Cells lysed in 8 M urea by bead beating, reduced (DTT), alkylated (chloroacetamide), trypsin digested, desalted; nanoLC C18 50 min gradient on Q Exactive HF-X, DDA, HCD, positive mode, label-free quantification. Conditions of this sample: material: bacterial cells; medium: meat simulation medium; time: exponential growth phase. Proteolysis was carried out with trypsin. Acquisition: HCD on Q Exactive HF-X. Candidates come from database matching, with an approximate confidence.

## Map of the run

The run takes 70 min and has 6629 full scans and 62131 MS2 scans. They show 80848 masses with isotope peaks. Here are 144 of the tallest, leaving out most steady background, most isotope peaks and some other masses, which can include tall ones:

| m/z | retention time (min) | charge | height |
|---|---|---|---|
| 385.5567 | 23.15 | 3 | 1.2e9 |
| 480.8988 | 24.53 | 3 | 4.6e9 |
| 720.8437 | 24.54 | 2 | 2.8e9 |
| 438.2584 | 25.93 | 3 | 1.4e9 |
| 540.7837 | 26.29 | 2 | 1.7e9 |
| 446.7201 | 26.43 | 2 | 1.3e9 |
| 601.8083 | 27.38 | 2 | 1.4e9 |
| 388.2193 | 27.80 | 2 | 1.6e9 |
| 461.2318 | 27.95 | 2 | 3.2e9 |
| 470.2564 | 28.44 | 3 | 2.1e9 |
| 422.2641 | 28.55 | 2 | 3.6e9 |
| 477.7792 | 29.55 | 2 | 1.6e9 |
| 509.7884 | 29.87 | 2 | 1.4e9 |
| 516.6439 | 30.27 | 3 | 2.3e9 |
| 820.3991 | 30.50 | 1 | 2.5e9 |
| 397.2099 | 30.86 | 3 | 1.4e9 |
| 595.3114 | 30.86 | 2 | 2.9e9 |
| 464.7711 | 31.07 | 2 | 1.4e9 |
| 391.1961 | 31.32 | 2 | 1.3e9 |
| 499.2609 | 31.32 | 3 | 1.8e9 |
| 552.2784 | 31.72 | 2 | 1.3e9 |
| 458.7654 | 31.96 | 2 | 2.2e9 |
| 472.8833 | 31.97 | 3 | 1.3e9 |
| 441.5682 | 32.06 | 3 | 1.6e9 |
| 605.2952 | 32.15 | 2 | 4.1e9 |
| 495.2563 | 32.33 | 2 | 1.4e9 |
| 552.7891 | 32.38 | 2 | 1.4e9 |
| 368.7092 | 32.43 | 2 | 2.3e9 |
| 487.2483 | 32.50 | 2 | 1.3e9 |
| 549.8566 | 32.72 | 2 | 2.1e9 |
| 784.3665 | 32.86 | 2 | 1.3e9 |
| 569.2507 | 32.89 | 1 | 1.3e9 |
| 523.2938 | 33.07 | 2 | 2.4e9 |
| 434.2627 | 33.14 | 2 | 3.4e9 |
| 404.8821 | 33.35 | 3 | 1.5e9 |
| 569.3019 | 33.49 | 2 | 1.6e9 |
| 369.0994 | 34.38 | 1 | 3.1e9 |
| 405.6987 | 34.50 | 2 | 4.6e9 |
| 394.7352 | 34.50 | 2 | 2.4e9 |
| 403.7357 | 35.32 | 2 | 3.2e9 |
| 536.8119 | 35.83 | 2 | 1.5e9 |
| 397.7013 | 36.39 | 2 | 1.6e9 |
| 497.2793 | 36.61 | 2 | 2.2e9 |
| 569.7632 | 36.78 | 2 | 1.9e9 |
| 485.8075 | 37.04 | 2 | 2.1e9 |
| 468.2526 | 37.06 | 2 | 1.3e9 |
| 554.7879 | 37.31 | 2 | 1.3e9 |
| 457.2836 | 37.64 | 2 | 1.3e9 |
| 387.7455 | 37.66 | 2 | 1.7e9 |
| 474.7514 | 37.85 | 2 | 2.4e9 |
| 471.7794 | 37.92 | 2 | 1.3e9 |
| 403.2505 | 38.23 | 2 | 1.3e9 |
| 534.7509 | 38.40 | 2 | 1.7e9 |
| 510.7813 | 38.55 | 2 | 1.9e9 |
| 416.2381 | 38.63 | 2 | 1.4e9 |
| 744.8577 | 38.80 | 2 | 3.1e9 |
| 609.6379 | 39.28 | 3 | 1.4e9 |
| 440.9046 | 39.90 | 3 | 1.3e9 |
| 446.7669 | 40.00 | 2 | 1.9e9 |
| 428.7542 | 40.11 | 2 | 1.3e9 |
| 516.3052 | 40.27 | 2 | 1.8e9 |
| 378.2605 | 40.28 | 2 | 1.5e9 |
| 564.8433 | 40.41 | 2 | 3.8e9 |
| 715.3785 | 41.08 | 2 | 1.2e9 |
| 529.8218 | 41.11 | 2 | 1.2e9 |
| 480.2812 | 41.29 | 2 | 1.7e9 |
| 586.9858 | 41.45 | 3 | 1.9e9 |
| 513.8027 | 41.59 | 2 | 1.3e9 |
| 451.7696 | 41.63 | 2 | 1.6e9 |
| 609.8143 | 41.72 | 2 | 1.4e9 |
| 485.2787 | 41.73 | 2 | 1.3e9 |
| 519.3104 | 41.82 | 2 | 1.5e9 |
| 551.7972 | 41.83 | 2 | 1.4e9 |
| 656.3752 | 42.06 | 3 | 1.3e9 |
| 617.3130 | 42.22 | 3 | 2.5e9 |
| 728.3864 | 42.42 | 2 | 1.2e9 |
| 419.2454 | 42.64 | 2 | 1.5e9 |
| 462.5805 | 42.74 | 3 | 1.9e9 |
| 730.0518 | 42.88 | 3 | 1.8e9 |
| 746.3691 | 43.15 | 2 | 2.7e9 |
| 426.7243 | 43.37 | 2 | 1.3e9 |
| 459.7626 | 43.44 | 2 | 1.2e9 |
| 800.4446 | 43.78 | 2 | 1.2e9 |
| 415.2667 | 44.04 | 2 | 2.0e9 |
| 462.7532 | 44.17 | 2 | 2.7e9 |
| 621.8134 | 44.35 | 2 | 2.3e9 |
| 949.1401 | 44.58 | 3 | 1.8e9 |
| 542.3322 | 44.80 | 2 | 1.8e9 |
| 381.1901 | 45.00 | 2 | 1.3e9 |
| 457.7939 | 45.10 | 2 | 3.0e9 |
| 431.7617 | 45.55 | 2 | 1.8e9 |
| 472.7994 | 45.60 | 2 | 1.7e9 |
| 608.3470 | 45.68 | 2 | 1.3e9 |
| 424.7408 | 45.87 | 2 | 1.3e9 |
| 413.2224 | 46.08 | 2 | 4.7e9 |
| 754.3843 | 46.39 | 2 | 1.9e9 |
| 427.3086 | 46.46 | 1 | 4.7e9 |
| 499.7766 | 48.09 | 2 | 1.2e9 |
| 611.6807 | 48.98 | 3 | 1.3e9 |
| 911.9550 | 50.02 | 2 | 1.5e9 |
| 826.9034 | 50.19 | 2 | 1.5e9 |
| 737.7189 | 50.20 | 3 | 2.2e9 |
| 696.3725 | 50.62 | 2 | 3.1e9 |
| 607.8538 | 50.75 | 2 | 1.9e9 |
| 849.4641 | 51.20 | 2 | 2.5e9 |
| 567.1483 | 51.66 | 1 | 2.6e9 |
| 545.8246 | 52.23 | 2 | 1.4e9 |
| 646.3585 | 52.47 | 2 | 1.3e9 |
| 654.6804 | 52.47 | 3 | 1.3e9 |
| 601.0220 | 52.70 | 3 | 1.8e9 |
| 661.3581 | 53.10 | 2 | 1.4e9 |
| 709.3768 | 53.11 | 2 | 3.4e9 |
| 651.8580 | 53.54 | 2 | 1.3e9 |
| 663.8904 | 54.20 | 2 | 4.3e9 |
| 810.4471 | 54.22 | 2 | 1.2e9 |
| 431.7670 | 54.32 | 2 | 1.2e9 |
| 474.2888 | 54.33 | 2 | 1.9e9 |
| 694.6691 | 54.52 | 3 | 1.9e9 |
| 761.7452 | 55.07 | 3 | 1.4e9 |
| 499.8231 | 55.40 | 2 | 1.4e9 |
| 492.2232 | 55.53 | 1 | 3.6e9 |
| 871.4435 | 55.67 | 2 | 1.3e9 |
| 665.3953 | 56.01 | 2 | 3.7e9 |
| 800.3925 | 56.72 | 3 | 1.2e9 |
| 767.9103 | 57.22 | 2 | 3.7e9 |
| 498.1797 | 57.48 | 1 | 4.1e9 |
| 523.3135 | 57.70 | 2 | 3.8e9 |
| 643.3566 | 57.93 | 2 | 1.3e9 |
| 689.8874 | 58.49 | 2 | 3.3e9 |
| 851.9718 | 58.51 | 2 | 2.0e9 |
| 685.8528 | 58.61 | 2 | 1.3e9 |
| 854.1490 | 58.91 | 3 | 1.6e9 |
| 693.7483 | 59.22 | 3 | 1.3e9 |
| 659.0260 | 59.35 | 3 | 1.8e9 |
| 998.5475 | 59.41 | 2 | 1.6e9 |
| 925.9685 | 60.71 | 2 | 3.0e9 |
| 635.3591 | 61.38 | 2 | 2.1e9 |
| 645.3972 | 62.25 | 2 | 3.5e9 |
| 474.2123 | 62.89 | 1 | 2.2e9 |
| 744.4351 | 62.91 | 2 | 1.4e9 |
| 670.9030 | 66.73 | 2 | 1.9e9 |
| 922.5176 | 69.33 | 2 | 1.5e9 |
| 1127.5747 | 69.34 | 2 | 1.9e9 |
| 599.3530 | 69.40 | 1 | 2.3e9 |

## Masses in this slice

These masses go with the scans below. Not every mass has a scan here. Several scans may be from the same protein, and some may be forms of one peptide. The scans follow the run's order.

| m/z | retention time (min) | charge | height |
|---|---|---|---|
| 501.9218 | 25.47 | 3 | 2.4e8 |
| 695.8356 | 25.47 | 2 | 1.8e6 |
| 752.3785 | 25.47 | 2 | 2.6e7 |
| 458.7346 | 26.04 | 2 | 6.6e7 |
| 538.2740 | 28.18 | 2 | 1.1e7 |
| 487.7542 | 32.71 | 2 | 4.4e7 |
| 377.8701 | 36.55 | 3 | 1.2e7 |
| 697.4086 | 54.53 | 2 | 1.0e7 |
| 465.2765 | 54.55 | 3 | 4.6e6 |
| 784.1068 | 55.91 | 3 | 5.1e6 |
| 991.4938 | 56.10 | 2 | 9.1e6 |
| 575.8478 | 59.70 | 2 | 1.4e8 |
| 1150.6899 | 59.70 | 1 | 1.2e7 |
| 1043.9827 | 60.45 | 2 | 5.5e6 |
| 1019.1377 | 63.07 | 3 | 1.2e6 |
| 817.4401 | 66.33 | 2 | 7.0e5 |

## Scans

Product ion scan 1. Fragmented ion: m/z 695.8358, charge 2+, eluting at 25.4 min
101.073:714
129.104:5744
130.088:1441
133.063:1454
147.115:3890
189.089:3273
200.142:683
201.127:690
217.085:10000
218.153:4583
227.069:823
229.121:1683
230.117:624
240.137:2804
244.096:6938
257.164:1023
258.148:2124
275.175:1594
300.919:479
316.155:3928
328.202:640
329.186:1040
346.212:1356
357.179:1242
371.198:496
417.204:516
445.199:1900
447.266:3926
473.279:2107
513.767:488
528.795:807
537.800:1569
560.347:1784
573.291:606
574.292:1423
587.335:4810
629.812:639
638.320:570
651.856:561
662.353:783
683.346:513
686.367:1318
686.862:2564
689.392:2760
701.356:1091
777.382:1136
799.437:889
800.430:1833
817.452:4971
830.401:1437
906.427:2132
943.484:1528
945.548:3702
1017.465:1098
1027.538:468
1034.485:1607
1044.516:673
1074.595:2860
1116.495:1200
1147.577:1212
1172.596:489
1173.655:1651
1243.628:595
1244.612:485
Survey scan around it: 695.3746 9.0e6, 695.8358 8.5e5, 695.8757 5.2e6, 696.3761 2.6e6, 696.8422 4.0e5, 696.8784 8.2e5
Peak identities: 147.115 [y1 +K], 275.175 [y2 +Q], 662.353 [y6], 777.382 [y7 +D], 906.427 [y8 +E], 1034.485 [y9 +Q], 1147.577 [y10 +L], 574.292 [y10(2+)], 638.320 [y11(2+) +Q], 244.096 [b2 +DQ], 357.179 [b3 +L], 1116.495 [b10], 129.104 [y1-H2O], 130.088 [y1-NH3], 257.164 [y2-H2O], 258.148 [y2-NH3], 445.199 [y8-NH3(2+)], 1017.465 [y9-NH3], 629.812 [y11-NH3(2+)], 227.069 [b2-NH3], 329.186 [a3], 371.198 [internal-LQE], 101.073 [imm Q]
Peptide matches:
* DQLQEDSKGDQK	0.99
From: Adenylosuccinate synthetase (purA, A0AAW9K7M9)

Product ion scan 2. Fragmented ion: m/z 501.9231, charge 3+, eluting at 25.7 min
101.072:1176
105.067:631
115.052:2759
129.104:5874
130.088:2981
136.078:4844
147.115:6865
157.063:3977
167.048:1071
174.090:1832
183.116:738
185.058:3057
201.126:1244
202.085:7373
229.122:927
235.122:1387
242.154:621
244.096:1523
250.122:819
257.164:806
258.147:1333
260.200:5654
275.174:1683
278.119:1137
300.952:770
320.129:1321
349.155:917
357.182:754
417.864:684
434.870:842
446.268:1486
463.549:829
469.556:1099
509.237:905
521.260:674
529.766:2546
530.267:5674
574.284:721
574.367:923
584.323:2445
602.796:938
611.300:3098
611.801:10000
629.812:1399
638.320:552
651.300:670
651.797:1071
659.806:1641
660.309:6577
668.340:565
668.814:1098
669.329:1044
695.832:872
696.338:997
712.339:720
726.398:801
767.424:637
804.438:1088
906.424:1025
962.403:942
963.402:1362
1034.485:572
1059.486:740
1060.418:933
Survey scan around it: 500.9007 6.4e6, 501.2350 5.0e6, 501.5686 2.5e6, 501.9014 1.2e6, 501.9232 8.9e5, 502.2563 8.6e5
Compared with scan 1, this peptide measures about 113.09 Da heavier. The two peak together, so the shorter may have broken off the longer in the ion source. Recurring here: that scan's y1, y2, y8, y9, y10(2+) and y11(2+). Moved by the same mass: scan 1's b2 to 357.182 (b3 here).
Peak identities: 147.115 [y1 +K], 275.174 [y2 +Q], 906.424 [y8], 1034.485 [y9 +Q], 574.284 [y10(2+) +L], 638.320 [y11(2+) +Q], 695.832 [y12(2+) +D], 229.122 [b2 +LD], 357.182 [b3 +Q], 129.104 [y1-H2O], 130.088 [y1-NH3], 257.164 [y2-H2O], 258.147 [y2-NH3], 509.237 [y9-NH3(2+)], 629.812 [y11-NH3(2+)], 201.126 [a2], 101.072 [imm Q], 696.338 [y12(2+) 13C]
Peptide matches:
* LDQLQEDSKGDQK	0.99
From: Adenylosuccinate synthetase (purA, A0AAW9K7M9)

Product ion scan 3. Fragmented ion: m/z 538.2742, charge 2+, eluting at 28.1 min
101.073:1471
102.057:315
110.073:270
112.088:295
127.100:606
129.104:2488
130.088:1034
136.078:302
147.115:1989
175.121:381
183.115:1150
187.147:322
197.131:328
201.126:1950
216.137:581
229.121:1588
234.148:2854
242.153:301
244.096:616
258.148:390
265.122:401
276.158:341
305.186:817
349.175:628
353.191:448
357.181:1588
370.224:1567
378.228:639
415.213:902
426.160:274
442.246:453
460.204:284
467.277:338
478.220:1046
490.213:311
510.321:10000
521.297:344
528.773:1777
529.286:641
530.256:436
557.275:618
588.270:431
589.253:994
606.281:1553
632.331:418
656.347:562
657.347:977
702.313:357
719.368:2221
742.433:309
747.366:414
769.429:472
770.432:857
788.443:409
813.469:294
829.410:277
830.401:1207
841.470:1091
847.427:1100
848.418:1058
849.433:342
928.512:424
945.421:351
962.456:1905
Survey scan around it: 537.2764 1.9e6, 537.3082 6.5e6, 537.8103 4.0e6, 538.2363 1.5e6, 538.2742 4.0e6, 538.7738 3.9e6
Against scan 2, the neutral mass is about 428.21 Da lighter. Recurring here: that scan's b2, b3 and y1. Moved by the same mass: scan 2's y8 to 478.220 (y4 here), y9 to 606.281 (y5 here).
Peak identities: 147.115 [y1 +K], 234.148 [y2 +S], 349.175 [y3 +D], 478.220 [y4 +E], 606.281 [y5 +Q], 719.368 [y6 +L], 847.427 [y7 +Q], 962.456 [y8 +D], 229.121 [b2 +LD], 357.181 [b3 +Q], 129.104 [y1-H2O], 130.088 [y1-NH3], 216.137 [y2-H2O], 588.270 [y5-H2O], 589.253 [y5-NH3], 829.410 [y7-H2O], 830.401 [y7-NH3], 415.213 [y7-H2O(2+)], 945.421 [y8-NH3], 201.126 [a2], 242.153 [internal-QL], 244.096 [internal-DQ], 101.073 [imm Q], 102.057 [imm E]
Peptide matches:
* LDQLQEDSK	0.99
From: Adenylosuccinate synthetase (purA, A0AAW9K7M9)

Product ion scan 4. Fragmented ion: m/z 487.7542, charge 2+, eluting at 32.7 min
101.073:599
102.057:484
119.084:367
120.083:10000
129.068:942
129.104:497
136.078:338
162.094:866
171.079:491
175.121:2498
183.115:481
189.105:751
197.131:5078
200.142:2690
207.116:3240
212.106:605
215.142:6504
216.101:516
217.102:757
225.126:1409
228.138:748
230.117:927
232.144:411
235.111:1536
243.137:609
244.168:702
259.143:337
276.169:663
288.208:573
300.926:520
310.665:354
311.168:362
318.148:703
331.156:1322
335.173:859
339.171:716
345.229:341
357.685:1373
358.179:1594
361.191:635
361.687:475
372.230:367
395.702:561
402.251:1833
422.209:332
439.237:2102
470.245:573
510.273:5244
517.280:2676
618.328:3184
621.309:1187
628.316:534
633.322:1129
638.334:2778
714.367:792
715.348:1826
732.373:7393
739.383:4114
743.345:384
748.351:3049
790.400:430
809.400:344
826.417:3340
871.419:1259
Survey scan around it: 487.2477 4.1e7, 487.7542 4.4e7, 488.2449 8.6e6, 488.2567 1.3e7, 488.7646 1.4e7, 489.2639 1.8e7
Peak identities: 175.121 [y1 +R], 288.208 [y2 +L], 402.251 [y3 +N], 517.280 [y4 +D], 259.143 [y4(2+)], 618.328 [y5 +T], 732.373 [y6 +N], 243.137 [b2 +EI], 714.367 [y6-H2O], 715.348 [y6-NH3], 357.685 [y6-H2O(2+)], 358.179 [y6-NH3(2+)], 225.126 [b2-H2O], 339.171 [b3-H2O], 102.057 [a1], 215.142 [a2]
Peptide matches:
* EINTDNLR	0.95
From: Adenylosuccinate synthetase (purA, A0AAW9K7M9)
Probable co-eluting peptide: FSTQAYTR (2+), giving 235.111 [b2], 276.169 [y2], 439.237 [y3], 510.273 [y4], 638.334 [y5], 739.383 [y6], 826.417 [y7]

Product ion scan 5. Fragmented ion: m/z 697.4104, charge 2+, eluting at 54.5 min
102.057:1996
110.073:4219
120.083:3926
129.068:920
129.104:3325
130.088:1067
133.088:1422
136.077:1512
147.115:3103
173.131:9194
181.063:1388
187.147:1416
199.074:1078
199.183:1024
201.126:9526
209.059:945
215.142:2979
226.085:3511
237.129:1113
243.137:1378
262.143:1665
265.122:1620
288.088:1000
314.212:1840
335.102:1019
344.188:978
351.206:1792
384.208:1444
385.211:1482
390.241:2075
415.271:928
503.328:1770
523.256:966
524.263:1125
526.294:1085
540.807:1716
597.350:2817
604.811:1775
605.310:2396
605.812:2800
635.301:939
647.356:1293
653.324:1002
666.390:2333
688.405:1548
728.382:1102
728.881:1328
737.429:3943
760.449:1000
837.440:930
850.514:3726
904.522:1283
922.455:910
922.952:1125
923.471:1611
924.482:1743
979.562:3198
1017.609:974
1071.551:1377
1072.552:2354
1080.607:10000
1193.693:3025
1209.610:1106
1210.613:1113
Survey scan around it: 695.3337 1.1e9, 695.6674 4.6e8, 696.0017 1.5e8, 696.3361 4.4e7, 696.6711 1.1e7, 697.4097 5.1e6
Peak identities: 147.115 [y1 +K], 262.143 [y2 +D], 390.241 [y3 +K], 503.328 [y4 +L], 666.390 [y5 +Y], 737.429 [y6 +A], 850.514 [y7 +L], 979.562 [y8 +E], 1080.607 [y9 +T], 540.807 [y9(2+)], 1193.693 [y10 +I], 597.350 [y10(2+)], 201.126 [b2 +SL], 314.212 [b3 +I], 129.104 [y1-H2O], 130.088 [y1-NH3], 526.294 [b5-H2O], 173.131 [a2], 688.405 [parent-H2O(2+)], 187.147 [internal-IT-CO], 215.142 [internal-IT], 243.137 [internal-EL], 344.188 [internal-ITE], 102.057 [imm E], 136.077 [imm Y]
Peptide matches:
* SLITELAYLKDK	0.99
From: Adenylosuccinate synthetase (purA, A0AAW9K7M9)

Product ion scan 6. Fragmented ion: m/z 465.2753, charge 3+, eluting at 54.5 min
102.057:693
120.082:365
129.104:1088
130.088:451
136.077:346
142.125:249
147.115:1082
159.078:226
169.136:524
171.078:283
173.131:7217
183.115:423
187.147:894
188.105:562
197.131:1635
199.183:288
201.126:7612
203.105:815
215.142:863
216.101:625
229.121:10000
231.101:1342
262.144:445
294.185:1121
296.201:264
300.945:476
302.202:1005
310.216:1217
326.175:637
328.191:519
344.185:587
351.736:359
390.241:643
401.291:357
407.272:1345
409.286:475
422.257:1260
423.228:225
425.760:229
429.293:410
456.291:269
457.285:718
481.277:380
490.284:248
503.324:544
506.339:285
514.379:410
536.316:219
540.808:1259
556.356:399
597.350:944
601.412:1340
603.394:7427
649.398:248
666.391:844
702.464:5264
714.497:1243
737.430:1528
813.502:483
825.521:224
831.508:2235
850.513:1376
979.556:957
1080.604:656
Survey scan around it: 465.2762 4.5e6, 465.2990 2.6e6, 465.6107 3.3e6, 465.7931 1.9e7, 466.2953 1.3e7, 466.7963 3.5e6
The same neutral mass as scan 5, in a different charge state and at about the same time. Recurring here: scan 5's y4, y5, y6, y7, y8, y9, y9(2+) and y10(2+).
Peak identities: 147.115 [y1 +K], 262.144 [y2 +D], 390.241 [y3 +K], 503.324 [y4 +L], 666.391 [y5 +Y], 737.430 [y6 +A], 850.513 [y7 +L], 425.760 [y7(2+)], 979.556 [y8 +E], 490.284 [y8(2+)], 1080.604 [y9 +T], 540.808 [y9(2+)], 597.350 [y10(2+) +I], 201.126 [b2 +SL], 129.104 [y1-H2O], 130.088 [y1-NH3], 481.277 [y8-H2O(2+)], 183.115 [b2-H2O], 296.201 [b3-H2O], 173.131 [a2], 326.175 [internal-ITE-H2O], 344.185 [internal-ITE], 102.057 [imm E], 136.077 [imm Y]
Peptide matches:
* SLITELAYLKDK	0.99
From: Adenylosuccinate synthetase (purA, A0AAW9K7M9)
Probable co-eluting peptide: VEVPVLFK (2+), giving 229.121 [b2], 294.185 [y2], 328.191 [b3], 407.272 [y3], 506.339 [y4], 603.394 [y5], 702.464 [y6], 831.508 [y7]

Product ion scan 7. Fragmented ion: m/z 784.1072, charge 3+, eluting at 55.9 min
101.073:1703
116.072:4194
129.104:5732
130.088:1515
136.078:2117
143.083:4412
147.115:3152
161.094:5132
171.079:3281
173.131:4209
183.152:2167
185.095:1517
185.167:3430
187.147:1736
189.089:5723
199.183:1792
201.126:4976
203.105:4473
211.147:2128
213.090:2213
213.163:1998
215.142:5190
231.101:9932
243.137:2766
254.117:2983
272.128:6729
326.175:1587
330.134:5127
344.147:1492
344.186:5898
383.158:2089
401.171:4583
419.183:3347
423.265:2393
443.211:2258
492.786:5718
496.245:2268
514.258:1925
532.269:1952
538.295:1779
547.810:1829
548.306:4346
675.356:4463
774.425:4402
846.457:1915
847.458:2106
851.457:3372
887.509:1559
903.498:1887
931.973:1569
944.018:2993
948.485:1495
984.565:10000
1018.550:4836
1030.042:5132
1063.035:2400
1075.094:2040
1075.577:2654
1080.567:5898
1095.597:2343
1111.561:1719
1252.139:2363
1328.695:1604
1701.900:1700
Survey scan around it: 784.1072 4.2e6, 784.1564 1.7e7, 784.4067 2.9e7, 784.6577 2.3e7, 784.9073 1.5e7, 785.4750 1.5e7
Peak identities: 903.498 [y15(2+)], 1018.550 [y17(2+) +TE], 1075.094 [y18(2+) +I], 201.126 [b2 +SL], 1328.695 [y11-NH3], 173.131 [a2], 136.078 [imm Y]
Peptide matches:
* SLITELAYLKDKEINTDNLR via the M+1 peak	0.35
From: Adenylosuccinate synthetase (purA, A0AAW9K7M9), if the peptide is right

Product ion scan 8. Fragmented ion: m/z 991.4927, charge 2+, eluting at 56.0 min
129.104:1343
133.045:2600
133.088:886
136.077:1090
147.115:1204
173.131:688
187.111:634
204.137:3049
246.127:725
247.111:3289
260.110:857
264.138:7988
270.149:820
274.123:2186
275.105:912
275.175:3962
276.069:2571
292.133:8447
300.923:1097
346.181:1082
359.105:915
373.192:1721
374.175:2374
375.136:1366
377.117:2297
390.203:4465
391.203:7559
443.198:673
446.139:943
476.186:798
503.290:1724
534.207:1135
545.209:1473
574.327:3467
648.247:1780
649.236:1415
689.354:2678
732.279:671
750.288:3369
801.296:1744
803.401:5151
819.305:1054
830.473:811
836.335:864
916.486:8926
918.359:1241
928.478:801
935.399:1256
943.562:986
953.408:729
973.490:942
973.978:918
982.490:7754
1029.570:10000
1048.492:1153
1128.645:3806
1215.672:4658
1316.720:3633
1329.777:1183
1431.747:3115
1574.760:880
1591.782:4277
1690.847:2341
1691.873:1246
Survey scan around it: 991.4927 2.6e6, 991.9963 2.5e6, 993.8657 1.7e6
Peak identities: 147.115 [y1 +K], 204.137 [y2 +G], 275.175 [y3 +A], 390.203 [y4 +D], 503.290 [y5 +L], 574.327 [y6 +A], 689.354 [y7 +D], 803.401 [y8 +N], 916.486 [y9 +L], 1029.570 [y10 +I], 1128.645 [y11 +V], 1215.672 [y12 +S], 1316.720 [y13 +T], 1431.747 [y14 +D], 1591.782 [y15 +C[+57.0215]], 1690.847 [y16 +V], 292.133 [b2 +QY], 391.203 [b3 +V], 953.408 [b8], 129.104 [y1-H2O], 187.111 [y2-NH3], 274.123 [b2-H2O], 275.105 [b2-NH3], 373.192 [b3-H2O], 374.175 [b3-NH3], 534.207 [b4-NH3], 648.247 [b5-H2O], 649.236 [b5-NH3], 750.288 [b6-NH3], 836.335 [b7-H2O], 935.399 [b8-H2O], 1048.492 [b9-H2O], 1574.760 [b14-H2O], 264.138 [a2], 982.490 [parent-H2O(2+)], 260.110 [internal-VC[+57.0215]], 276.069 [internal-C[+57.0215]D], 359.105 [internal-C[+57.0215]DT-H2O], 375.136 [internal-VC[+57.0215]D], 377.117 [internal-C[+57.0215]DT], 476.186 [internal-VC[+57.0215]DT], 133.045 [imm C(cam)], 136.077 [imm Y]
Peptide matches:
* QYVC[+57.0215]DTSVILNDALDAGK	0.99
From: Adenylosuccinate synthetase (purA, A0AAW9K7M9)

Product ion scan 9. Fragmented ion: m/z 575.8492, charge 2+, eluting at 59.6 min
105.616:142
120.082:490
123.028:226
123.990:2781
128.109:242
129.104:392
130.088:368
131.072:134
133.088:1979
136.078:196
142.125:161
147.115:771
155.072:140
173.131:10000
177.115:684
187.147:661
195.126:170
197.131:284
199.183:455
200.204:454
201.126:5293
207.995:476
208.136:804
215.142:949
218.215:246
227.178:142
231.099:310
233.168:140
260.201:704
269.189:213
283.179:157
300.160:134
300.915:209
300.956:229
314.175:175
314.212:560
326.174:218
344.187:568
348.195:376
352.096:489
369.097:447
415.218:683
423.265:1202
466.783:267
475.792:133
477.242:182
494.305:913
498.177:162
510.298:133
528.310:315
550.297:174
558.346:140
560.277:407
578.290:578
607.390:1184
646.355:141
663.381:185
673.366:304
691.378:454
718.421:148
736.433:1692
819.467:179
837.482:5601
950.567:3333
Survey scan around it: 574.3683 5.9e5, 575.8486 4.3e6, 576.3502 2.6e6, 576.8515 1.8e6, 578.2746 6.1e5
Against scan 6, this peptide measures about 243.12 Da lighter. The peaks in common include that scan's b2 and y1. Shifted by that mass: that scan's y4 to 260.201 (y2 here), y5 to 423.265 (y3 here), y6 to 494.305 (y4 here), y7 to 607.390 (y5 here), y8 to 736.433 (y6 here).
Peak identities: 147.115 [y1 +K], 260.201 [y2 +L], 423.265 [y3 +Y], 494.305 [y4 +A], 607.390 [y5 +L], 736.433 [y6 +E], 837.482 [y7 +T], 950.567 [y8 +I], 475.792 [y8(2+)], 201.126 [b2 +SL], 314.212 [b3 +I], 129.104 [y1-H2O], 130.088 [y1-NH3], 718.421 [y6-H2O], 819.467 [y7-H2O], 466.783 [y8-H2O(2+)], 173.131 [a2], 187.147 [internal-IT-CO], 197.131 [internal-IT-H2O], 199.183 [internal-LI-CO], 215.142 [internal-IT], 227.178 [internal-LI], 231.099 [internal-TE], 314.175 [internal-ELA], 326.174 [internal-ITE-H2O], 344.187 [internal-ITE], 348.195 [internal-LAY], 477.242 [internal-ELAY], 136.078 [imm Y]
Peptide matches:
* SLITELAYLK	0.99
From: Adenylosuccinate synthetase (purA, A0AAW9K7M9)

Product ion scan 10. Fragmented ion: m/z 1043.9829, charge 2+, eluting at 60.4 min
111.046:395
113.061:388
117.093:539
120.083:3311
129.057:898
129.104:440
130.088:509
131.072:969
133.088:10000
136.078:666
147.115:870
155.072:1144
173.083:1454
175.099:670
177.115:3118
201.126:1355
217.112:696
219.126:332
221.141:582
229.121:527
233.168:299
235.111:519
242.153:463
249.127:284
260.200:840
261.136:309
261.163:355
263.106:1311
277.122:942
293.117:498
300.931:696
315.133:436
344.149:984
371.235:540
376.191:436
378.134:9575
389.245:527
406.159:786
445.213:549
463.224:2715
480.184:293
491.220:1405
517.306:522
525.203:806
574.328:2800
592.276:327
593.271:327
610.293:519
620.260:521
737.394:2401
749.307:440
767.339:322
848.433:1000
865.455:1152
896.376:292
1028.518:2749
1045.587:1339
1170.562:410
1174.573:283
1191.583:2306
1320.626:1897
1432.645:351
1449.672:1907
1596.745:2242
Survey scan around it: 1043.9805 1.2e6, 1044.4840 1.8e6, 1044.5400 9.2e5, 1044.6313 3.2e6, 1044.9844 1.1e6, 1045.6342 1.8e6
Peak identities: 147.115 [y1 +K], 260.200 [y2 +L], 389.245 [y3 +E], 517.306 [y4 +Q], 574.328 [y5 +G], 737.394 [y6 +Y], 865.455 [y7 +Q], 1028.518 [y8 +Y], 1191.583 [y9 +Y], 1320.626 [y10 +E], 1449.672 [y11 +E], 1596.745 [y12 +F], 263.106 [b2 +FD], 378.134 [b3 +D], 491.220 [b4 +I], 767.339 [b6 +FE], 896.376 [b7 +E], 129.104 [y1-H2O], 130.088 [y1-NH3], 371.235 [y3-H2O], 848.433 [y7-NH3], 1432.645 [y11-NH3], 235.111 [a2], 463.224 [a4], 201.126 [internal-DI-CO], 229.121 [internal-DI], 233.168 [internal-IF-CO], 249.127 [internal-FE-CO], 261.163 [internal-IF], 277.122 [internal-FE], 293.117 [internal-EY], 315.133 [internal-GQE], 344.149 [internal-DDI], 376.191 [internal-DIF], 120.083 [imm F], 136.078 [imm Y]
Peptide matches:
* FDDIFEEYYQYGQELK	0.99
From: Adenylosuccinate synthetase (purA, A0AAW9K7M9)

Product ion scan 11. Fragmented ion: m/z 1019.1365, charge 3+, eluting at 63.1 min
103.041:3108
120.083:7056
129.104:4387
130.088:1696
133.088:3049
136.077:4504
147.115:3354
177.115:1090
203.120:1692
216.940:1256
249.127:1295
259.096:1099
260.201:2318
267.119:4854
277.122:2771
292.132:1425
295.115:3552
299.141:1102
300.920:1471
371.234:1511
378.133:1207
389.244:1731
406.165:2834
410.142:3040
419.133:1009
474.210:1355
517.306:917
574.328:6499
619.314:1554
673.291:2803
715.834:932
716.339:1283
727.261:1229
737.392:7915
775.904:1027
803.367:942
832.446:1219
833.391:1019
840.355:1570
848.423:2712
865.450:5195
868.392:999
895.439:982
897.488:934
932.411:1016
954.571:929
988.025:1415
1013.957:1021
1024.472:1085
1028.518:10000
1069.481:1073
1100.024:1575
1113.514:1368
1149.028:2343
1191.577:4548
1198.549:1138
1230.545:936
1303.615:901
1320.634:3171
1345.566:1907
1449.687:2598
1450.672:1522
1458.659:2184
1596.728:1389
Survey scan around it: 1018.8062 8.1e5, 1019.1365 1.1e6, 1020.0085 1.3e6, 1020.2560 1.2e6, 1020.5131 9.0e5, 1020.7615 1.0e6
Peak identities: 147.115 [y1 +K], 260.201 [y2 +L], 389.244 [y3 +E], 517.306 [y4 +Q], 574.328 [y5 +G], 737.392 [y6 +Y], 865.450 [y7 +Q], 1028.518 [y8 +Y], 1191.577 [y9 +Y], 1320.634 [y10 +E], 1449.687 [y11 +E], 1596.728 [y12 +F], 295.115 [b2 +M[+15.9949]F], 410.142 [b3 +D], 727.261 [b6 +STE], 840.355 [b7 +L], 1230.545 [b10 +KFD], 1345.566 [b11 +D], 673.291 [b11(2+)], 1458.659 [b12 +I], 803.367 [b13(2+) +F], 932.411 [b15(2+) +EE], 1013.957 [b16(2+) +Y], 129.104 [y1-H2O], 130.088 [y1-NH3], 371.234 [y3-H2O], 848.423 [y7-NH3], 1303.615 [y10-NH3], 716.339 [y11-H2O(2+)], 267.119 [a2], 249.127 [internal-FE-CO], 259.096 [internal-EE], 277.122 [internal-FE], 292.132 [internal-YQ], 378.133 [internal-FDD], 406.165 [internal-FEE], 120.083 [imm F], 136.077 [imm Y]
Peptide matches:
* M[+15.9949]FDSTELKFDDIFEEYYQYGQELK via the M+1 peak	0.99
From: Adenylosuccinate synthetase (purA, A0AAW9K7M9)

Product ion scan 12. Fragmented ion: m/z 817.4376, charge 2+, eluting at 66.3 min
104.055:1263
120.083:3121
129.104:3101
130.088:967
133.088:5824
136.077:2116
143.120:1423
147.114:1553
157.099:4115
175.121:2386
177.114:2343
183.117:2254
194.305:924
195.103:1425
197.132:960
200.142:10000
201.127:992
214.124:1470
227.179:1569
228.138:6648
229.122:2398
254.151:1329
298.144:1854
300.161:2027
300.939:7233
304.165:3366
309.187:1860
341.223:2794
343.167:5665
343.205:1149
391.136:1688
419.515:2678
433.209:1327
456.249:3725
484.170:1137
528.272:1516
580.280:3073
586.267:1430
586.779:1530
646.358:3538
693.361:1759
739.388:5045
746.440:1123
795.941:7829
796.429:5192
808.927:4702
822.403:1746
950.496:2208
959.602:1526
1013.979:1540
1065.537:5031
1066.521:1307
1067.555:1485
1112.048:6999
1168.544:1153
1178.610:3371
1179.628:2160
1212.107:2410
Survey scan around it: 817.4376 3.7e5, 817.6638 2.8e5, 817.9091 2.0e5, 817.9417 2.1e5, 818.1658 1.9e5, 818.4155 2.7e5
Peak identities: 175.121 [y1 +R], 304.165 [y2 +E], 433.209 [y3 +E], 580.280 [y4 +F], 693.361 [y5 +I], 822.403 [y6 +E], 950.496 [y7 +K], 1065.537 [y8 +D], 1178.610 [y9 +L], 646.358 [y10(2+) +L], 739.388 [y12(2+) +AD], 157.099 [b1 +[+43.0058]-I], 228.138 [b2 +A], 343.167 [b3 +D], 456.249 [b4 +L], 129.104 [a1], 200.142 [a2], 808.927 [parent-NH3(2+)], 201.127 [internal-DL-CO], 227.179 [internal-LL], 229.122 [internal-DL], 300.161 [internal-ADL], 120.083 [imm F]
Peptide matches:
* [+43.0058]-IADLLDKEIFEER	0.90
From: Adenylosuccinate synthetase (purA, A0AAW9K7M9)

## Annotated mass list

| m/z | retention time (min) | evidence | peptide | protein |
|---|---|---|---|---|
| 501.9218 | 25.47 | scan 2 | LDQLQEDSKGDQK | purA |
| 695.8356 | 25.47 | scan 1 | DQLQEDSKGDQK | purA |
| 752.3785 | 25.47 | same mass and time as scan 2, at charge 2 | LDQLQEDSKGDQK | purA |
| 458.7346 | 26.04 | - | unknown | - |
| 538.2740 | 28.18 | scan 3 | LDQLQEDSK | purA |
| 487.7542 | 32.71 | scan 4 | EINTDNLR | purA |
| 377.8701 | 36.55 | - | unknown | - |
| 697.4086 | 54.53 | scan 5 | SLITELAYLKDK | purA |
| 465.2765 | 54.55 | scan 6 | SLITELAYLKDK | purA |
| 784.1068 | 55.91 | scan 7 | SLITELAYLKDKEINTDNLR via the M+1 peak (only a guess) | purA, if the peptide is right |
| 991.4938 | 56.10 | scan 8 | QYVC[+57.0215]DTSVILNDALDAGK | purA |
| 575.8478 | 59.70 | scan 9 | SLITELAYLK | purA |
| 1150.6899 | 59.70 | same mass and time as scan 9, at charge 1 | SLITELAYLK | purA |
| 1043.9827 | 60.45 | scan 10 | FDDIFEEYYQYGQELK | purA |
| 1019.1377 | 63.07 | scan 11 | M[+15.9949]FDSTELKFDDIFEEYYQYGQELK via the M+1 peak | purA |
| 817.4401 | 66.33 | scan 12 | [+43.0058]-IADLLDKEIFEER | purA |

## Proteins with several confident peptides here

- Scans 1, 2, 3, 4, 5, 6, 8, 9, 10, 11 and 12: 10 peptides of Adenylosuccinate synthetase (purA, A0AAW9K7M9). These scans cover residues 78-97, 112-124, 147-159 and 174-215 of its 430 residues. Scan 7 may belong here too.